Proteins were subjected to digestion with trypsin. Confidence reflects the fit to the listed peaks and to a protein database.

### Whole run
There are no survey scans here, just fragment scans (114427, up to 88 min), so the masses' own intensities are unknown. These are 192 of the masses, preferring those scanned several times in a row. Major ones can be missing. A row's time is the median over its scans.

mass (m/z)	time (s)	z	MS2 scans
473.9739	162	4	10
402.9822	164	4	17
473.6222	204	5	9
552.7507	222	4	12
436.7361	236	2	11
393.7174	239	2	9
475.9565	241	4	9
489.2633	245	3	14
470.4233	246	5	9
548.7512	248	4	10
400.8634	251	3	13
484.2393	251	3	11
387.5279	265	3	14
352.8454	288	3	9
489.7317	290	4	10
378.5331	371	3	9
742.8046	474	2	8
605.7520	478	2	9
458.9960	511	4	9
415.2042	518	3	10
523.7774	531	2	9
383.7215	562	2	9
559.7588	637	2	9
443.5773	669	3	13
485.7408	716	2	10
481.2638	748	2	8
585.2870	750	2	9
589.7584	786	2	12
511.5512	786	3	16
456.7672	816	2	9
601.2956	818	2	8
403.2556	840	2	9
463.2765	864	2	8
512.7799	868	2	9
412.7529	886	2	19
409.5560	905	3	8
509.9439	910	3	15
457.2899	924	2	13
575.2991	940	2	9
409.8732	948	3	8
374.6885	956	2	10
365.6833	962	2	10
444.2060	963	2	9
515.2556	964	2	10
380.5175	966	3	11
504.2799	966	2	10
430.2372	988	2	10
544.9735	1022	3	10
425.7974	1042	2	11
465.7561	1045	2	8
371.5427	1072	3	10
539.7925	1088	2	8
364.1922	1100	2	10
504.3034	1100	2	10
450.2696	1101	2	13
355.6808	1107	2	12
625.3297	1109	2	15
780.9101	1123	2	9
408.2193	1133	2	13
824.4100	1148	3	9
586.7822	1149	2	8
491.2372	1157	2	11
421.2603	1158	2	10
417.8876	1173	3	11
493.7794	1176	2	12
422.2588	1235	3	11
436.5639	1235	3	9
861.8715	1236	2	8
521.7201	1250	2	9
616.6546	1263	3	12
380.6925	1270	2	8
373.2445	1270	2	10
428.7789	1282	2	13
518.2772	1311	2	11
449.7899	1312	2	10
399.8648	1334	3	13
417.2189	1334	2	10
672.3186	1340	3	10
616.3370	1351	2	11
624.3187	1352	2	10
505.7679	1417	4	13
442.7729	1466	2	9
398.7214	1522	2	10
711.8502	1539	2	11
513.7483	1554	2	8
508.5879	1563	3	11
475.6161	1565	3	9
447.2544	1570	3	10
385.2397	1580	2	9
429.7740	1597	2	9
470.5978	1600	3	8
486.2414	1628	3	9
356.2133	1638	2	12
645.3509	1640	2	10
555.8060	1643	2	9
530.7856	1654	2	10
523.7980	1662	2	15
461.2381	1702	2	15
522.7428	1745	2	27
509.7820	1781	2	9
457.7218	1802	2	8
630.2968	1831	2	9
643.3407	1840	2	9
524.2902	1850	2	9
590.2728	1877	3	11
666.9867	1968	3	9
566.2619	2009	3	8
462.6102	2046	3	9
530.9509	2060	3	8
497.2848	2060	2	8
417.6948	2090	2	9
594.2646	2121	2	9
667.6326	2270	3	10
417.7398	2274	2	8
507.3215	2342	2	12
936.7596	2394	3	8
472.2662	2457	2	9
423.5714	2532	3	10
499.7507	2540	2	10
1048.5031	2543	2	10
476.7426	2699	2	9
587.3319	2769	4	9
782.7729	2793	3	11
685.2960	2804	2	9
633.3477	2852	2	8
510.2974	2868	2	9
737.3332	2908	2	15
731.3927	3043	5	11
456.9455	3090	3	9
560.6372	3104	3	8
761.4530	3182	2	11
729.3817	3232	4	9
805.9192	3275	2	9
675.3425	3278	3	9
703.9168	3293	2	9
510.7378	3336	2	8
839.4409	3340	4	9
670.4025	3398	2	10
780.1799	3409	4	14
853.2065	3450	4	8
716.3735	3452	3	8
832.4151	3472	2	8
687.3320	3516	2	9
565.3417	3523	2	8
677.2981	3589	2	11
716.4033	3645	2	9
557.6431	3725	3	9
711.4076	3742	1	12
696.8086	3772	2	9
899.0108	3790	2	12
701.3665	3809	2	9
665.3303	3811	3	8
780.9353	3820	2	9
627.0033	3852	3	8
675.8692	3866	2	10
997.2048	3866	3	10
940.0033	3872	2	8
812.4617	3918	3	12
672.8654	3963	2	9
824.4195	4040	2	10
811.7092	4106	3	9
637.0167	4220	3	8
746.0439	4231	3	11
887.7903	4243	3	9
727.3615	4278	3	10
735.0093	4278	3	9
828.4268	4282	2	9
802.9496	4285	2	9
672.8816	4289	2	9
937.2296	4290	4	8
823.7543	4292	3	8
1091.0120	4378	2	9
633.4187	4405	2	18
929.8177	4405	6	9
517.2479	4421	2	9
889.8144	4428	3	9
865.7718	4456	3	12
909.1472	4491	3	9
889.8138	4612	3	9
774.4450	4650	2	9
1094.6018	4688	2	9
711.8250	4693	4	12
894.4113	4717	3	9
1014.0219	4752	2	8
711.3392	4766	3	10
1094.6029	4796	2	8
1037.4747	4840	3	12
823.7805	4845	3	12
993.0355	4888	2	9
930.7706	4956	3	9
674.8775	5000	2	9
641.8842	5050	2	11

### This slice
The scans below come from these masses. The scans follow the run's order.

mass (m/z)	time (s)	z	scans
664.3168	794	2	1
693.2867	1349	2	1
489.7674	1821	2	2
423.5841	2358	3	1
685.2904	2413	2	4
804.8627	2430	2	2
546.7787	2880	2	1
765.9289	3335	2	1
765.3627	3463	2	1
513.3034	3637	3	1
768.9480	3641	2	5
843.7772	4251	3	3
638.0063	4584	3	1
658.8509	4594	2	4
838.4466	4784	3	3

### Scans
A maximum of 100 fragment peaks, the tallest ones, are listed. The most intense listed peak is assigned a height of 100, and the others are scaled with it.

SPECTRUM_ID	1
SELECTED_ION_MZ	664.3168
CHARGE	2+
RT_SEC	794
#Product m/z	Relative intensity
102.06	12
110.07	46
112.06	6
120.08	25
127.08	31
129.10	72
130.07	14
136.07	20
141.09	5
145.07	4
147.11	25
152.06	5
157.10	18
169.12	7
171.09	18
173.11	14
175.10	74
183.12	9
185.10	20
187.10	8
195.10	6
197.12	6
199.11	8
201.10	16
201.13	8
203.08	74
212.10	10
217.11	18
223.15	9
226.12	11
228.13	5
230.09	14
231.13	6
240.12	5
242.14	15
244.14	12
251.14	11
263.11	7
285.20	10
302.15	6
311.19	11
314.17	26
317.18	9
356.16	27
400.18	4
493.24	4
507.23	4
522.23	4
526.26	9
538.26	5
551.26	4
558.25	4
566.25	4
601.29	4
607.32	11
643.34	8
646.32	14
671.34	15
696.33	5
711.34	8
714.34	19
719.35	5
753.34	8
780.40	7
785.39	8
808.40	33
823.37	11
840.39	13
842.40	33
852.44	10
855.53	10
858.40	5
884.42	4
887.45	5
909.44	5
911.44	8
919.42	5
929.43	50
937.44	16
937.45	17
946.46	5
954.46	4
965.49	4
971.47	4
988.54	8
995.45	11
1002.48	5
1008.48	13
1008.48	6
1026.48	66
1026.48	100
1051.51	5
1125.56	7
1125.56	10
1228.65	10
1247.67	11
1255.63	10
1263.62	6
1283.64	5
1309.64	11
Interpretation: AMVPSGASTGIHEA - 99%
Peak annotations: 1026.48 [y11], 203.08 [b2], 929.43 [y10], 110.07 [imm. H], 842.40 [y9], 356.16 [y3], 714.34 [y7], 1008.48 [y11-H2O], 102.06 [imm. E], 526.26 [y5], 785.39 [y8], 1125.56 [y12], 302.15 [b3], 696.33 [y7-H2O], 954.46 [b11-H2O], 400.18 [internal PSGAS]

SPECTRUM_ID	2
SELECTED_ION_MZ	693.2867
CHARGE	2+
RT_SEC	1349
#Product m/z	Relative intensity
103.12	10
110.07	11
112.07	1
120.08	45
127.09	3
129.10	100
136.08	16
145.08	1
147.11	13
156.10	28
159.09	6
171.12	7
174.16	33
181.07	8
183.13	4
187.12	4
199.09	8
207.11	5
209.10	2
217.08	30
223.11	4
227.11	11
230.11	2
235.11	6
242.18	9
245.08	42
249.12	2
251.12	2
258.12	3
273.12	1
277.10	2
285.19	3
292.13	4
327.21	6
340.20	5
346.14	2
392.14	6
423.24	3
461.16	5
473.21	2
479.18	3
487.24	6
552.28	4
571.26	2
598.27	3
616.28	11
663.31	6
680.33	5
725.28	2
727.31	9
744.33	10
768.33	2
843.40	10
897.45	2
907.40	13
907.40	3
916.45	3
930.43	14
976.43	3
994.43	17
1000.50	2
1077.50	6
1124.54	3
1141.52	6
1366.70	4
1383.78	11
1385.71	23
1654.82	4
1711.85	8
Interpretation: DEFSYQEM(ox)IAH - 99%
Peak annotations: 120.08 [imm. F], 245.08 [b2], 217.08 [a2], 994.43 [y8], 136.08 [imm. Y], 930.43 [y8-CH4SO], 907.40 [y7], 616.28 [y5], 110.07 [imm. H], 227.11 [y2], 744.33 [y6], 843.40 [y7-CH4SO], 727.31 [y6-NH3], 392.14 [b3], 487.24 [y4], 1077.50 [y9-CH4SO], 680.33 [y6-CH4SO], 340.20 [y3], 461.16 [b4-H2O], 552.28 [y5-CH4SO], 479.18 [b4], 976.43 [y8-H2O], 423.24 [y4-CH4SO], 598.27 [y5-H2O], 571.26 [y9^2], 209.10 [y2-H2O]

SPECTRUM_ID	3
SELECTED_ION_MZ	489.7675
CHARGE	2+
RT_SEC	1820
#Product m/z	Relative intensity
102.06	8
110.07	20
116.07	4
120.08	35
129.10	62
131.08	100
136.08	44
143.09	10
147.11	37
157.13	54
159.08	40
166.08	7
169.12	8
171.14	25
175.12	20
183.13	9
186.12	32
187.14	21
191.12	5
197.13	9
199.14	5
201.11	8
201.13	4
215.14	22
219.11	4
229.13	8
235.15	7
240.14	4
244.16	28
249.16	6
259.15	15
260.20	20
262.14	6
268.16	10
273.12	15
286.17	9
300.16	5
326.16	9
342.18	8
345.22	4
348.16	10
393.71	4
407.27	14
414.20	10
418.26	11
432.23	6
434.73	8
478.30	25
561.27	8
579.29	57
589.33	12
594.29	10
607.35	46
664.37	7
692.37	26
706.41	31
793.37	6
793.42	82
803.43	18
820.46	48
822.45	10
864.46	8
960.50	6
Interpretation: SANVEAFLK - 99%
Peak annotations: 131.08 [a2], 820.46 [y7], 607.35 [y5], 159.08 [b2], 120.08 [imm. F], 706.41 [y6], 478.30 [y4], 260.20 [y2], 803.43 [y7-NH3], 273.12 [b3], 407.27 [y3], 589.33 [y5-H2O], 348.16 [internal EAF], 414.20 [internal ANVE], 102.06 [imm. E], 300.16 [internal VEA]
Looks chimeric with: AITIFQER, 2+, precursor 489.27. Ions: 175.12 [y1], 286.17 [b3], 579.29 [y4], 692.37 [y5], 793.42 [y6]

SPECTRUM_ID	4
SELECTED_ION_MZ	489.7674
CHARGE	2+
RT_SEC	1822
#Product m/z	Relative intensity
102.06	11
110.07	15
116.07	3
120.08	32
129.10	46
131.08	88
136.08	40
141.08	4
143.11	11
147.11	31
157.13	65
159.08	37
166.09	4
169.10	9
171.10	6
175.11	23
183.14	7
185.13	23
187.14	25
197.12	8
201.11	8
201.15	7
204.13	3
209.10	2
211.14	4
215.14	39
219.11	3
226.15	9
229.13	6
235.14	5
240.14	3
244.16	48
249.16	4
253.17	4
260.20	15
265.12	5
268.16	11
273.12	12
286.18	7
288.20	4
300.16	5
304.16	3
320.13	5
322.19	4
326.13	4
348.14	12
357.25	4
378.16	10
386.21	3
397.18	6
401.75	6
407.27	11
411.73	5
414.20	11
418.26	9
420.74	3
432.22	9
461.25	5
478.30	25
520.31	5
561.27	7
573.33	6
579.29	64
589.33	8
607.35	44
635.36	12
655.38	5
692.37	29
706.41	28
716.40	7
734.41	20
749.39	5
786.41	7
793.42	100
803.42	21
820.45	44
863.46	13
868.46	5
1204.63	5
Same precursor as scan 3 and at about the same time. Shared peaks include scan 3's b2, b3, y2, y3, y4, y5, y6 and y7.
Interpretation: SANVEAFLK - 99%
Peak annotations: 131.08 [a2], 820.45 [y7], 607.35 [y5], 159.08 [b2], 120.08 [imm. F], 706.41 [y6], 478.30 [y4], 803.42 [y7-NH3], 260.20 [y2], 273.12 [b3], 102.06 [imm. E], 407.27 [y3], 414.20 [internal ANVE], 589.33 [y5-H2O], 300.16 [internal VEA]
Looks chimeric with: AITIFQER, 2+, precursor 489.27. Ions: 185.13 [b2], 286.18 [b3], 432.22 [y3], 579.29 [y4], 692.37 [y5], 793.42 [y6]

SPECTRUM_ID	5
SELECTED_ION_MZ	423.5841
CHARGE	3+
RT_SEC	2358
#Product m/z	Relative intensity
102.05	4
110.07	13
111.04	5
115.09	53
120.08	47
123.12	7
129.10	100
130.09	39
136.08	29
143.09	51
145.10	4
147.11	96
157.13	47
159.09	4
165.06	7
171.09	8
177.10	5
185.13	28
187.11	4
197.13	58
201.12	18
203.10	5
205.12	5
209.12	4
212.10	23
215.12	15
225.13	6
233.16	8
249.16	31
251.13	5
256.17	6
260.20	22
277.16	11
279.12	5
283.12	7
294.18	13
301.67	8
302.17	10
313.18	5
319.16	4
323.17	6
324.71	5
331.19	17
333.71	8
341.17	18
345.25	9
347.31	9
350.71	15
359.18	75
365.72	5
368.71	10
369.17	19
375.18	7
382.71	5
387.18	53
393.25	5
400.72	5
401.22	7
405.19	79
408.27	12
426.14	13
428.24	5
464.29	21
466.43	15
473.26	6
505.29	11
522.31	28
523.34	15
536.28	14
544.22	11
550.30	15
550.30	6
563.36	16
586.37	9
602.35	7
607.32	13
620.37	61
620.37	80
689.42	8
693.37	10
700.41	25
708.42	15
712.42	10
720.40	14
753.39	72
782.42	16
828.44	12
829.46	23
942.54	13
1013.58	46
Interpretation: AAIALEHVGIFK - 98%
Peak annotations: 129.10 [y1-H2O], 147.11 [y1], 115.09 [a2], 120.08 [imm. F], 1013.58 [y9], 130.09 [y1-NH3], 700.41 [y6], 829.46 [y7], 464.29 [y4], 563.36 [y5], 350.71 [y6^2], 294.18 [y2], 110.07 [imm. H], 942.54 [y8], 277.16 [y2-NH3], 256.17 [b3]

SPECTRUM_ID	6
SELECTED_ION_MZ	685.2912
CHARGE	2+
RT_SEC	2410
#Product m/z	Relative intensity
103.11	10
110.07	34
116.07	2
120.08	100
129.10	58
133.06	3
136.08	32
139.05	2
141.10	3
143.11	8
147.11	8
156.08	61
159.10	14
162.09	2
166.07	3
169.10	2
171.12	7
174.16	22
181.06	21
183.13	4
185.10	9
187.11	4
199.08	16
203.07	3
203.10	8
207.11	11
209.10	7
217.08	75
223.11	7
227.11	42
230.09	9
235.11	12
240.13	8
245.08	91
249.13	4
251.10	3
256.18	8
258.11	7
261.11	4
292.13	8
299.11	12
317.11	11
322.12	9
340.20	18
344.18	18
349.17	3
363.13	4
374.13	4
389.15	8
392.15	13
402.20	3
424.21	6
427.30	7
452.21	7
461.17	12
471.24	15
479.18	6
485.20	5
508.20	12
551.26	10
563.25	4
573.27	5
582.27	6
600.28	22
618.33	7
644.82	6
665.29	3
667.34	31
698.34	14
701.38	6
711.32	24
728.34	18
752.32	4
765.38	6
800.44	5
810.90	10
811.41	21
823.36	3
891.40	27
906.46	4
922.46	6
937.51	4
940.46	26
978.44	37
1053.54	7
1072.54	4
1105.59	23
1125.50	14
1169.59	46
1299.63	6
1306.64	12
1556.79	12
Compared with scan 2, this peptide measures about 15.99 Da lighter. The peaks in common include that scan's b2, b3, b4, y2 and y3. Shifted by that mass: that scan's y4 to 471.24, y5 to 600.28, y6 to 728.34, y7 to 891.40, y8 to 978.44.
Interpretation: DEFSYQEMIAH - 99%
Peak annotations: 120.08 [imm. F], 245.08 [b2], 217.08 [a2], 227.11 [y2], 978.44 [y8], 110.07 [imm. H], 136.08 [imm. Y], 891.40 [y7], 711.32 [y6-NH3], 600.28 [y5], 340.20 [y3], 728.34 [y6], 471.24 [y4], 1125.50 [y9], 392.15 [b3], 235.11 [internal FS], 461.17 [b4-H2O], 508.20 [internal SYQE], 207.11 [internal FS-CO], 389.15 [internal QEM], 292.13 [internal YQ], 223.11 [internal SY-CO], 258.11 [internal QE], 209.10 [y2-H2O], 582.27 [y5-H2O], 479.18 [b4], 563.25 [y9^2], 374.13 [b3-H2O], 251.10 [internal SY]

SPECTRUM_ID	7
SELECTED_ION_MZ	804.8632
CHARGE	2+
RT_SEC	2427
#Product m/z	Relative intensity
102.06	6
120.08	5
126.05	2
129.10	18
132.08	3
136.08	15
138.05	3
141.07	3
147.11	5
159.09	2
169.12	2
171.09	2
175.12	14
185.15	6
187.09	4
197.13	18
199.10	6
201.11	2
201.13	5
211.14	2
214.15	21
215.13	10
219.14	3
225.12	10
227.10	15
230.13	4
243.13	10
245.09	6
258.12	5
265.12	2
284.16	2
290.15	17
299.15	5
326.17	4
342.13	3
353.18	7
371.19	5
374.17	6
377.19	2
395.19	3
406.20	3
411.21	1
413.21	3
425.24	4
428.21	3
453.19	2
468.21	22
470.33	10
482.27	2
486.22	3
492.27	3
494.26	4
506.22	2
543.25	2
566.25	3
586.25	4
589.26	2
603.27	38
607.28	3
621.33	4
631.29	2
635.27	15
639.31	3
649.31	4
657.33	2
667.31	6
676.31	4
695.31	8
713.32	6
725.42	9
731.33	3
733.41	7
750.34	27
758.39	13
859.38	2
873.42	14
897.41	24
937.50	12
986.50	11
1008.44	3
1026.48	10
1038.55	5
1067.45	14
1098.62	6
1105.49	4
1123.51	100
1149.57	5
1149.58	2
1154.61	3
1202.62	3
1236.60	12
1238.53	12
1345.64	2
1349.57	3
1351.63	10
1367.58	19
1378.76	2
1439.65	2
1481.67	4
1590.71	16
Interpretation: QLEDPEFFPTDDR - 99%
Peak annotations: 1123.51 [y9], 603.27 [y5], 750.34 [y6], 897.41 [y7], 468.21 [b4-H2O], 214.15 [a2], 1367.58 [y11], 290.15 [y2], 1238.53 [y10], 243.13 [internal LE], 225.12 [b2-NH3], 353.18 [b3-H2O], 102.06 [imm. E], 374.17 [internal PEF], 120.08 [imm. F], 371.19 [b3], 586.25 [y5-NH3], 1105.49 [y9-H2O], 1008.44 [y8-H2O], 342.13 [internal EDP], 1349.57 [y11-H2O], 566.25 [b5-NH3], 486.22 [b4], 506.22 [y4], 859.38 [b7]

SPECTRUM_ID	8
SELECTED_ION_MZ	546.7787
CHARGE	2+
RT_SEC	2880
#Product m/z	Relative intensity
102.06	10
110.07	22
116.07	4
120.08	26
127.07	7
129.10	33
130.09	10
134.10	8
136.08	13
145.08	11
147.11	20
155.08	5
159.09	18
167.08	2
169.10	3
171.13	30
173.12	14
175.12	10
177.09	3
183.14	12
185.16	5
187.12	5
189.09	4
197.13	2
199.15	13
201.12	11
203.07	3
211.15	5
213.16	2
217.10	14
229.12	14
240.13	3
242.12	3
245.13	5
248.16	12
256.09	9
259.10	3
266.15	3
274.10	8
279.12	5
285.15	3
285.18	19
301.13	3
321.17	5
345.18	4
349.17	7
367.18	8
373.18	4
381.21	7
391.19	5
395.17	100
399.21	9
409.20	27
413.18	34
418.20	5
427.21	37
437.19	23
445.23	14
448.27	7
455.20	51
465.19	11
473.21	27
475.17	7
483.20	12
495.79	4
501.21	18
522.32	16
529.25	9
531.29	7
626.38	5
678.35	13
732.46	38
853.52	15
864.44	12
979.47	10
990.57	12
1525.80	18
Interpretation: IDWFLENR - 90%
Peak annotations: 120.08 [imm. F], 159.09 [imm. W], 229.12 [b2], 678.35 [y5], 864.44 [y6], 201.12 [a2], 175.12 [y1], 979.47 [y7], 531.29 [y4], 418.20 [y3], 266.15 [y4^2]

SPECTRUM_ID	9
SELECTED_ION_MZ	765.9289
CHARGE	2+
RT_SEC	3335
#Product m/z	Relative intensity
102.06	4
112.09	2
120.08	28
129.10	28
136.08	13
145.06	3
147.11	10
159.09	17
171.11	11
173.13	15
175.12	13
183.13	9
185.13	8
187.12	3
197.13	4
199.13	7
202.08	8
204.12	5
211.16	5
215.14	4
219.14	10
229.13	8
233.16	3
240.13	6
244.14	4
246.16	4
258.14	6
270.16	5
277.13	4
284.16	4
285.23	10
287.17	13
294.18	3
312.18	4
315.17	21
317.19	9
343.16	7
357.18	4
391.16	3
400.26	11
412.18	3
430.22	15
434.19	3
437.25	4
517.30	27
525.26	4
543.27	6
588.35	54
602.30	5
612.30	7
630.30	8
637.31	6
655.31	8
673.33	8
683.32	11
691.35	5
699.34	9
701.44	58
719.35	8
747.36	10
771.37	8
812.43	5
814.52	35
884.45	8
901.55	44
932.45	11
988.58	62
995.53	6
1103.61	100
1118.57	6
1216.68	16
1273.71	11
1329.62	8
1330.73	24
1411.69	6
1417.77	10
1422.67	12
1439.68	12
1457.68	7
Interpretation: LSGGLDSSLIASIAAR - 99%
Peak annotations: 1103.61 [y11], 988.58 [y10], 588.35 [y6], 901.55 [y9], 814.52 [y8], 1330.73 [y14], 315.17 [b4], 1216.68 [y12], 173.13 [a2], 287.17 [a4], 175.12 [y1], 1273.71 [y13], 1417.77 [y15], 699.34 [b8-H2O], 317.19 [y3], 229.13 [y2-NH3], 612.30 [b7-H2O], 343.16 [internal GGLD], 543.27 [b6], 240.13 [b3-H2O], 525.26 [b6-H2O], 246.16 [y2], 145.06 [internal SG]

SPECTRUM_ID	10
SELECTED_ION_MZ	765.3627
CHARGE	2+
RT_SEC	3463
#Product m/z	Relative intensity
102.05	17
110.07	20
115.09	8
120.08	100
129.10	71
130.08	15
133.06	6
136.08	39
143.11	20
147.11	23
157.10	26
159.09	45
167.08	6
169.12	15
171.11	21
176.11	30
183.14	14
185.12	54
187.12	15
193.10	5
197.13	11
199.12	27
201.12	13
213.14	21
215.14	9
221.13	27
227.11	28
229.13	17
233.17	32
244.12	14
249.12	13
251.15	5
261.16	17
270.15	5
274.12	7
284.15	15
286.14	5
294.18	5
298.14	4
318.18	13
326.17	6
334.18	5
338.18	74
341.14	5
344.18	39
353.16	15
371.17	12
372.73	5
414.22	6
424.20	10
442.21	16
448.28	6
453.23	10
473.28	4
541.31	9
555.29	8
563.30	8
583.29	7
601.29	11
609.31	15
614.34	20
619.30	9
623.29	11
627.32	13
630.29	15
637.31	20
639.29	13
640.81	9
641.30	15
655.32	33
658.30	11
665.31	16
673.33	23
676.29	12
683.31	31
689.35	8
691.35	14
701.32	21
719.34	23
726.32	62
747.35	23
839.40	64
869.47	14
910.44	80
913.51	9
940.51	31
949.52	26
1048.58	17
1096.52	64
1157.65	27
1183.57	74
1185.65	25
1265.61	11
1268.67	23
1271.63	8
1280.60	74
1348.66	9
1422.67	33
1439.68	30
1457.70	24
Interpretation: FTPSWALSWDYR with an M+1 precursor - 99%
Peak annotations: 120.08 [imm. F], 910.44 [y7], 1183.57 [y9], 1280.60 [y10], 338.18 [y2], 839.40 [y6], 1096.52 [y8], 726.32 [y5], 159.09 [imm. W], 136.08 [imm. Y], 221.13 [a2], 442.21 [internal PSWA], 353.16 [internal PSW-H2O], 249.12 [b2], 639.29 [y4], 318.18 [a3], 371.17 [internal PSW], 640.81 [y10^2], 555.29 [internal PSWAL]

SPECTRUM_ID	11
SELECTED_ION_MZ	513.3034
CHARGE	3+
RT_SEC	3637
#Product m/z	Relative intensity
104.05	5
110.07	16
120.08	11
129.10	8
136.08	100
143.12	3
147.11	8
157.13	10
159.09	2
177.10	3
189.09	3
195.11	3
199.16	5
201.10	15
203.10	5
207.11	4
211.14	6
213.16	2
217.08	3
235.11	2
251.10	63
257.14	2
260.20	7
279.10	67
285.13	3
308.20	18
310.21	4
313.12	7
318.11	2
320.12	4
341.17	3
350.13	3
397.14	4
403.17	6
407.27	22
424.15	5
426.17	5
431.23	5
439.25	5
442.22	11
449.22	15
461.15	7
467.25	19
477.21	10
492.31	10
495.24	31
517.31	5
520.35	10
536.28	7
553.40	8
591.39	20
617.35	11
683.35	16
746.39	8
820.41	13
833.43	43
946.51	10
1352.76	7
Interpretation: LAPPLVISEEDLLK with an M+1 precursor - 99%
Peak annotations: 833.43 [y7], 591.39 [b6], 617.35 [y5], 157.13 [a2], 492.31 [b5], 946.51 [y8], 129.10 [y1-H2O], 147.11 [y1], 746.39 [y6], 1352.76 [y12], 260.20 [y2]

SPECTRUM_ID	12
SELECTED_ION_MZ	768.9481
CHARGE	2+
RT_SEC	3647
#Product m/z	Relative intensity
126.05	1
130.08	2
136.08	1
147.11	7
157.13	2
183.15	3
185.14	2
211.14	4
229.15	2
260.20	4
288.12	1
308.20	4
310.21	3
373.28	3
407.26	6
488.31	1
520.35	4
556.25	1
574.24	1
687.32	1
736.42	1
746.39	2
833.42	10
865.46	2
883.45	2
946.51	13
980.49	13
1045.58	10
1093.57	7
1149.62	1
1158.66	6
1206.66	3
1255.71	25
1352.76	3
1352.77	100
Interpretation: LAPPLVISEEDLLK - 99%
Peak annotations: 1352.77 [y12], 1255.71 [y11], 946.51 [y8], 1045.58 [y9], 833.42 [y7], 147.11 [y1], 1158.66 [y10], 407.26 [internal PPLV], 520.35 [internal PPLVI], 211.14 [internal PL], 260.20 [y2], 308.20 [internal PPL], 183.15 [internal PL-CO], 373.28 [y3], 310.21 [internal PLV], 157.13 [a2], 746.39 [y6], 488.31 [y4]

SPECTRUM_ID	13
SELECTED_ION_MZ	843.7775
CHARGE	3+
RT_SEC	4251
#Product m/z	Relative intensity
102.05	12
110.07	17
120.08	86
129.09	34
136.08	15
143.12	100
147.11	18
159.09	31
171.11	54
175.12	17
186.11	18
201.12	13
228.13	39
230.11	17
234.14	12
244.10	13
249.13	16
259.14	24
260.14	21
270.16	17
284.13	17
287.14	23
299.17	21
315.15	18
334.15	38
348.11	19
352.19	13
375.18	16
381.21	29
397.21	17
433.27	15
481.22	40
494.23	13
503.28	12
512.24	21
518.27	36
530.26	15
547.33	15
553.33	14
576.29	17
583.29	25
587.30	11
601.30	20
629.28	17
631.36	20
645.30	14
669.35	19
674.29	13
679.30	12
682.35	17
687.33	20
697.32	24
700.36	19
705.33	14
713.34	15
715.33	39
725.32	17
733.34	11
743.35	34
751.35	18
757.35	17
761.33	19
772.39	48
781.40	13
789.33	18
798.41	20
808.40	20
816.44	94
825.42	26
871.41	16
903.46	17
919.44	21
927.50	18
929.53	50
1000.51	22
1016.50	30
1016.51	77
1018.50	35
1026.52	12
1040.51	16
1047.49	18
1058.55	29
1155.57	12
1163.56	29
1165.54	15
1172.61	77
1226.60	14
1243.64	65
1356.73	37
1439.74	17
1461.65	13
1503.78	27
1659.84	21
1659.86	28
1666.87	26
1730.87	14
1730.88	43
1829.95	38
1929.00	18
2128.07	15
Interpretation: GLGSSGAAVVAGVM(ox)LANEIGQLHFSK - 99%
Peak annotations: 143.12 [a2], 816.44 [y7], 120.08 [imm. F], 1172.61 [y10], 1243.64 [y11], 171.11 [b2], 929.53 [y8], 1730.88 [y16], 1829.95 [y17], 1356.73 [y12], 518.27 [y4], 1058.55 [y9], 381.21 [y3], 1659.86 [y15], 1503.78 [y13], 583.29 [b8-H2O], 299.17 [internal LAN], 512.24 [b7-H2O], 798.41 [y7-H2O], 601.30 [b8], 631.36 [y5], 700.36 [b9], 1929.00 [y18], 147.11 [y1], 927.50 [b12], 110.07 [imm. H], 682.35 [b9-H2O], 530.26 [b7], 1226.60 [y11-NH3], 1155.57 [b14-H2O], 102.05 [imm. E], 234.14 [y2]

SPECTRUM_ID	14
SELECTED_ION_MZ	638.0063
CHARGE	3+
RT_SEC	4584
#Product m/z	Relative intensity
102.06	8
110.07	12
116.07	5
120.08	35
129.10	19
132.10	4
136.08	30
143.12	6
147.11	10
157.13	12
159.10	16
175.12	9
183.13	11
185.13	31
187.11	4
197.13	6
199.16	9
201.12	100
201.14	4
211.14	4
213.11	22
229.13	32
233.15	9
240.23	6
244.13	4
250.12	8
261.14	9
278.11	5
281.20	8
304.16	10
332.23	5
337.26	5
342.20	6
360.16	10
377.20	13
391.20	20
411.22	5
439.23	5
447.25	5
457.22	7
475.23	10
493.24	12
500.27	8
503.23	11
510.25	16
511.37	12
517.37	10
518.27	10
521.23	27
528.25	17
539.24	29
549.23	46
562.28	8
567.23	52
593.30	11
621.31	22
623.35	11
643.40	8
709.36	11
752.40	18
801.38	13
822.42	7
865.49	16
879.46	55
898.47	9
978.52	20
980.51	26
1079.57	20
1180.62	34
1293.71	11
Interpretation: DILNYLTTVGLFDDGKK - 99%
Peak annotations: 201.12 [a2], 879.46 [y8], 120.08 [imm. F], 1180.62 [y11], 136.08 [imm. Y], 978.52 [y9], 391.20 [internal LNY], 1079.57 [y10], 129.10 [y1-H2O], 709.36 [y6], 1293.71 [y12], 147.11 [y1], 562.28 [y5], 822.42 [y7], 342.20 [b3], 447.25 [y4], 332.23 [y3]

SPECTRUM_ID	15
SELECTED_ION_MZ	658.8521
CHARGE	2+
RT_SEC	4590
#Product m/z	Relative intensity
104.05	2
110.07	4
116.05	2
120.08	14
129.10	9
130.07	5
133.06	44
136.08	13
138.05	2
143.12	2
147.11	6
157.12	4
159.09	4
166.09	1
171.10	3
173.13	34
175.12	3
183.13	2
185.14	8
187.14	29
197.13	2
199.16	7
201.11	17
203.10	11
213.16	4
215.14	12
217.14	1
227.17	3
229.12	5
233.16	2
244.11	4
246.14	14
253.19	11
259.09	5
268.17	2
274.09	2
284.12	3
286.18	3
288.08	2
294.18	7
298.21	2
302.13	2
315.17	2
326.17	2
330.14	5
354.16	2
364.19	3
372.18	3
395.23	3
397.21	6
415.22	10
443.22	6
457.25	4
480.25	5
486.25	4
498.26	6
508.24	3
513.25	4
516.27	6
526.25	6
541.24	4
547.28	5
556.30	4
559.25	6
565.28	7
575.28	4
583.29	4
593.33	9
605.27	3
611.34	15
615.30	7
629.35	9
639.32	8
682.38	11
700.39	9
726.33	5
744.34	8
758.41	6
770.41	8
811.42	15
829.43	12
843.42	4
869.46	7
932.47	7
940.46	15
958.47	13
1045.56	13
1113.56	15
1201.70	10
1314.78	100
Interpretation: TIAETLAEELIN - 99%
Peak annotations: 133.06 [y1], 187.14 [a2], 611.34 [b6-H2O], 940.46 [b9-H2O], 811.42 [b8-H2O], 246.14 [y2], 958.47 [b9], 829.43 [b8], 215.14 [b2], 682.38 [b7-H2O], 415.22 [b4], 629.35 [b6], 700.39 [b7], 498.26 [b5-H2O], 516.27 [b5], 397.21 [b4-H2O], 443.22 [internal LAEE], 229.12 [y2-NH3], 372.18 [internal EEL], 286.18 [b3], 284.12 [internal AET-H2O], 302.13 [internal AET], 197.13 [b2-H2O], 354.16 [internal EEL-H2O], 268.17 [b3-H2O]

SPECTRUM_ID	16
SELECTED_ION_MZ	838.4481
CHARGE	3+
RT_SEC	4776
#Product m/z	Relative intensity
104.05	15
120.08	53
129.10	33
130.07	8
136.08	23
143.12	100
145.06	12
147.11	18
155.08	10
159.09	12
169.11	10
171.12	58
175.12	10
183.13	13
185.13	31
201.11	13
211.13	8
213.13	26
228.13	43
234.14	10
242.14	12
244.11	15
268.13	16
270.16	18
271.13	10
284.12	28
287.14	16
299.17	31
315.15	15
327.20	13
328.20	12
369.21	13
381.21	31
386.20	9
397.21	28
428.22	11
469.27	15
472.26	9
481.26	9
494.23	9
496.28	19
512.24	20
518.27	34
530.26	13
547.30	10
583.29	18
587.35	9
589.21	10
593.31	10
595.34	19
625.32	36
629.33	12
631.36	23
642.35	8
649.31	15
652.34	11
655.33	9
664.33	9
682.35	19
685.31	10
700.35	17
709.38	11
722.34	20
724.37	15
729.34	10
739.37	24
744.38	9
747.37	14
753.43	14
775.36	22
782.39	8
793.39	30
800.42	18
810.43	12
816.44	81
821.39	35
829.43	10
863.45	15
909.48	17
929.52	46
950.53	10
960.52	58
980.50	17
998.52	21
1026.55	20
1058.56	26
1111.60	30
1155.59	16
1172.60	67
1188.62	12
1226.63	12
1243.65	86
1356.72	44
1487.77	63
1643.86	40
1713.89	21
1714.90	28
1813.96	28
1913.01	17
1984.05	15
Compared with scan 13, the neutral mass is about 15.99 Da lighter. Recurring here: scan 13's y4, y5, y7, y8, y9, y10, y11 and y12. Shifted by that mass: that scan's y13 to 1487.77, y15 to 1643.86, y16 to 1714.90, y17 to 1813.96, y18 to 1913.01.
Interpretation: GLGSSGAAVVAGVMLANEIGQLHFSK - 99%
Peak annotations: 143.12 [a2], 1243.65 [y11], 816.44 [y7], 1172.60 [y10], 1487.77 [y13], 120.08 [imm. F], 929.52 [y8], 1356.72 [y12], 228.13 [b3], 1643.86 [y15], 518.27 [y4], 381.21 [y3], 1813.96 [y17], 1714.90 [y16], 1058.56 [y9], 631.36 [y5], 1026.55 [b13], 512.24 [b7-H2O], 682.35 [b9-H2O], 583.29 [b8-H2O], 1913.01 [y18], 700.35 [b9], 909.48 [b12-H2O], 1155.59 [y10-NH3], 104.05 [imm. M], 1984.05 [y19], 530.26 [b7], 327.20 [internal VVAG], 1226.63 [y11-NH3], 145.06 [internal GS], 428.22 [internal LANE], 234.14 [y2], 744.38 [y13^2]

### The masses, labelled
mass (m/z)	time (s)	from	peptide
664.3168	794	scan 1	AMVPSGASTGIHEA
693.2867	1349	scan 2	DEFSYQEM(ox)IAH
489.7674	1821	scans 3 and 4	SANVEAFLK
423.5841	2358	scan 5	AAIALEHVGIFK
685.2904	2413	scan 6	DEFSYQEMIAH
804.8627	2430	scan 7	QLEDPEFFPTDDR
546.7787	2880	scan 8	IDWFLENR
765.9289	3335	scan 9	LSGGLDSSLIASIAAR
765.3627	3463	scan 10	FTPSWALSWDYR with an M+1 precursor
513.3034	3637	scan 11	LAPPLVISEEDLLK with an M+1 precursor
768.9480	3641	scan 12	LAPPLVISEEDLLK
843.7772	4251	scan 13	GLGSSGAAVVAGVM(ox)LANEIGQLHFSK
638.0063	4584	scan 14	DILNYLTTVGLFDDGKK
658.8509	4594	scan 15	TIAETLAEELIN
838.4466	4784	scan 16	GLGSSGAAVVAGVMLANEIGQLHFSK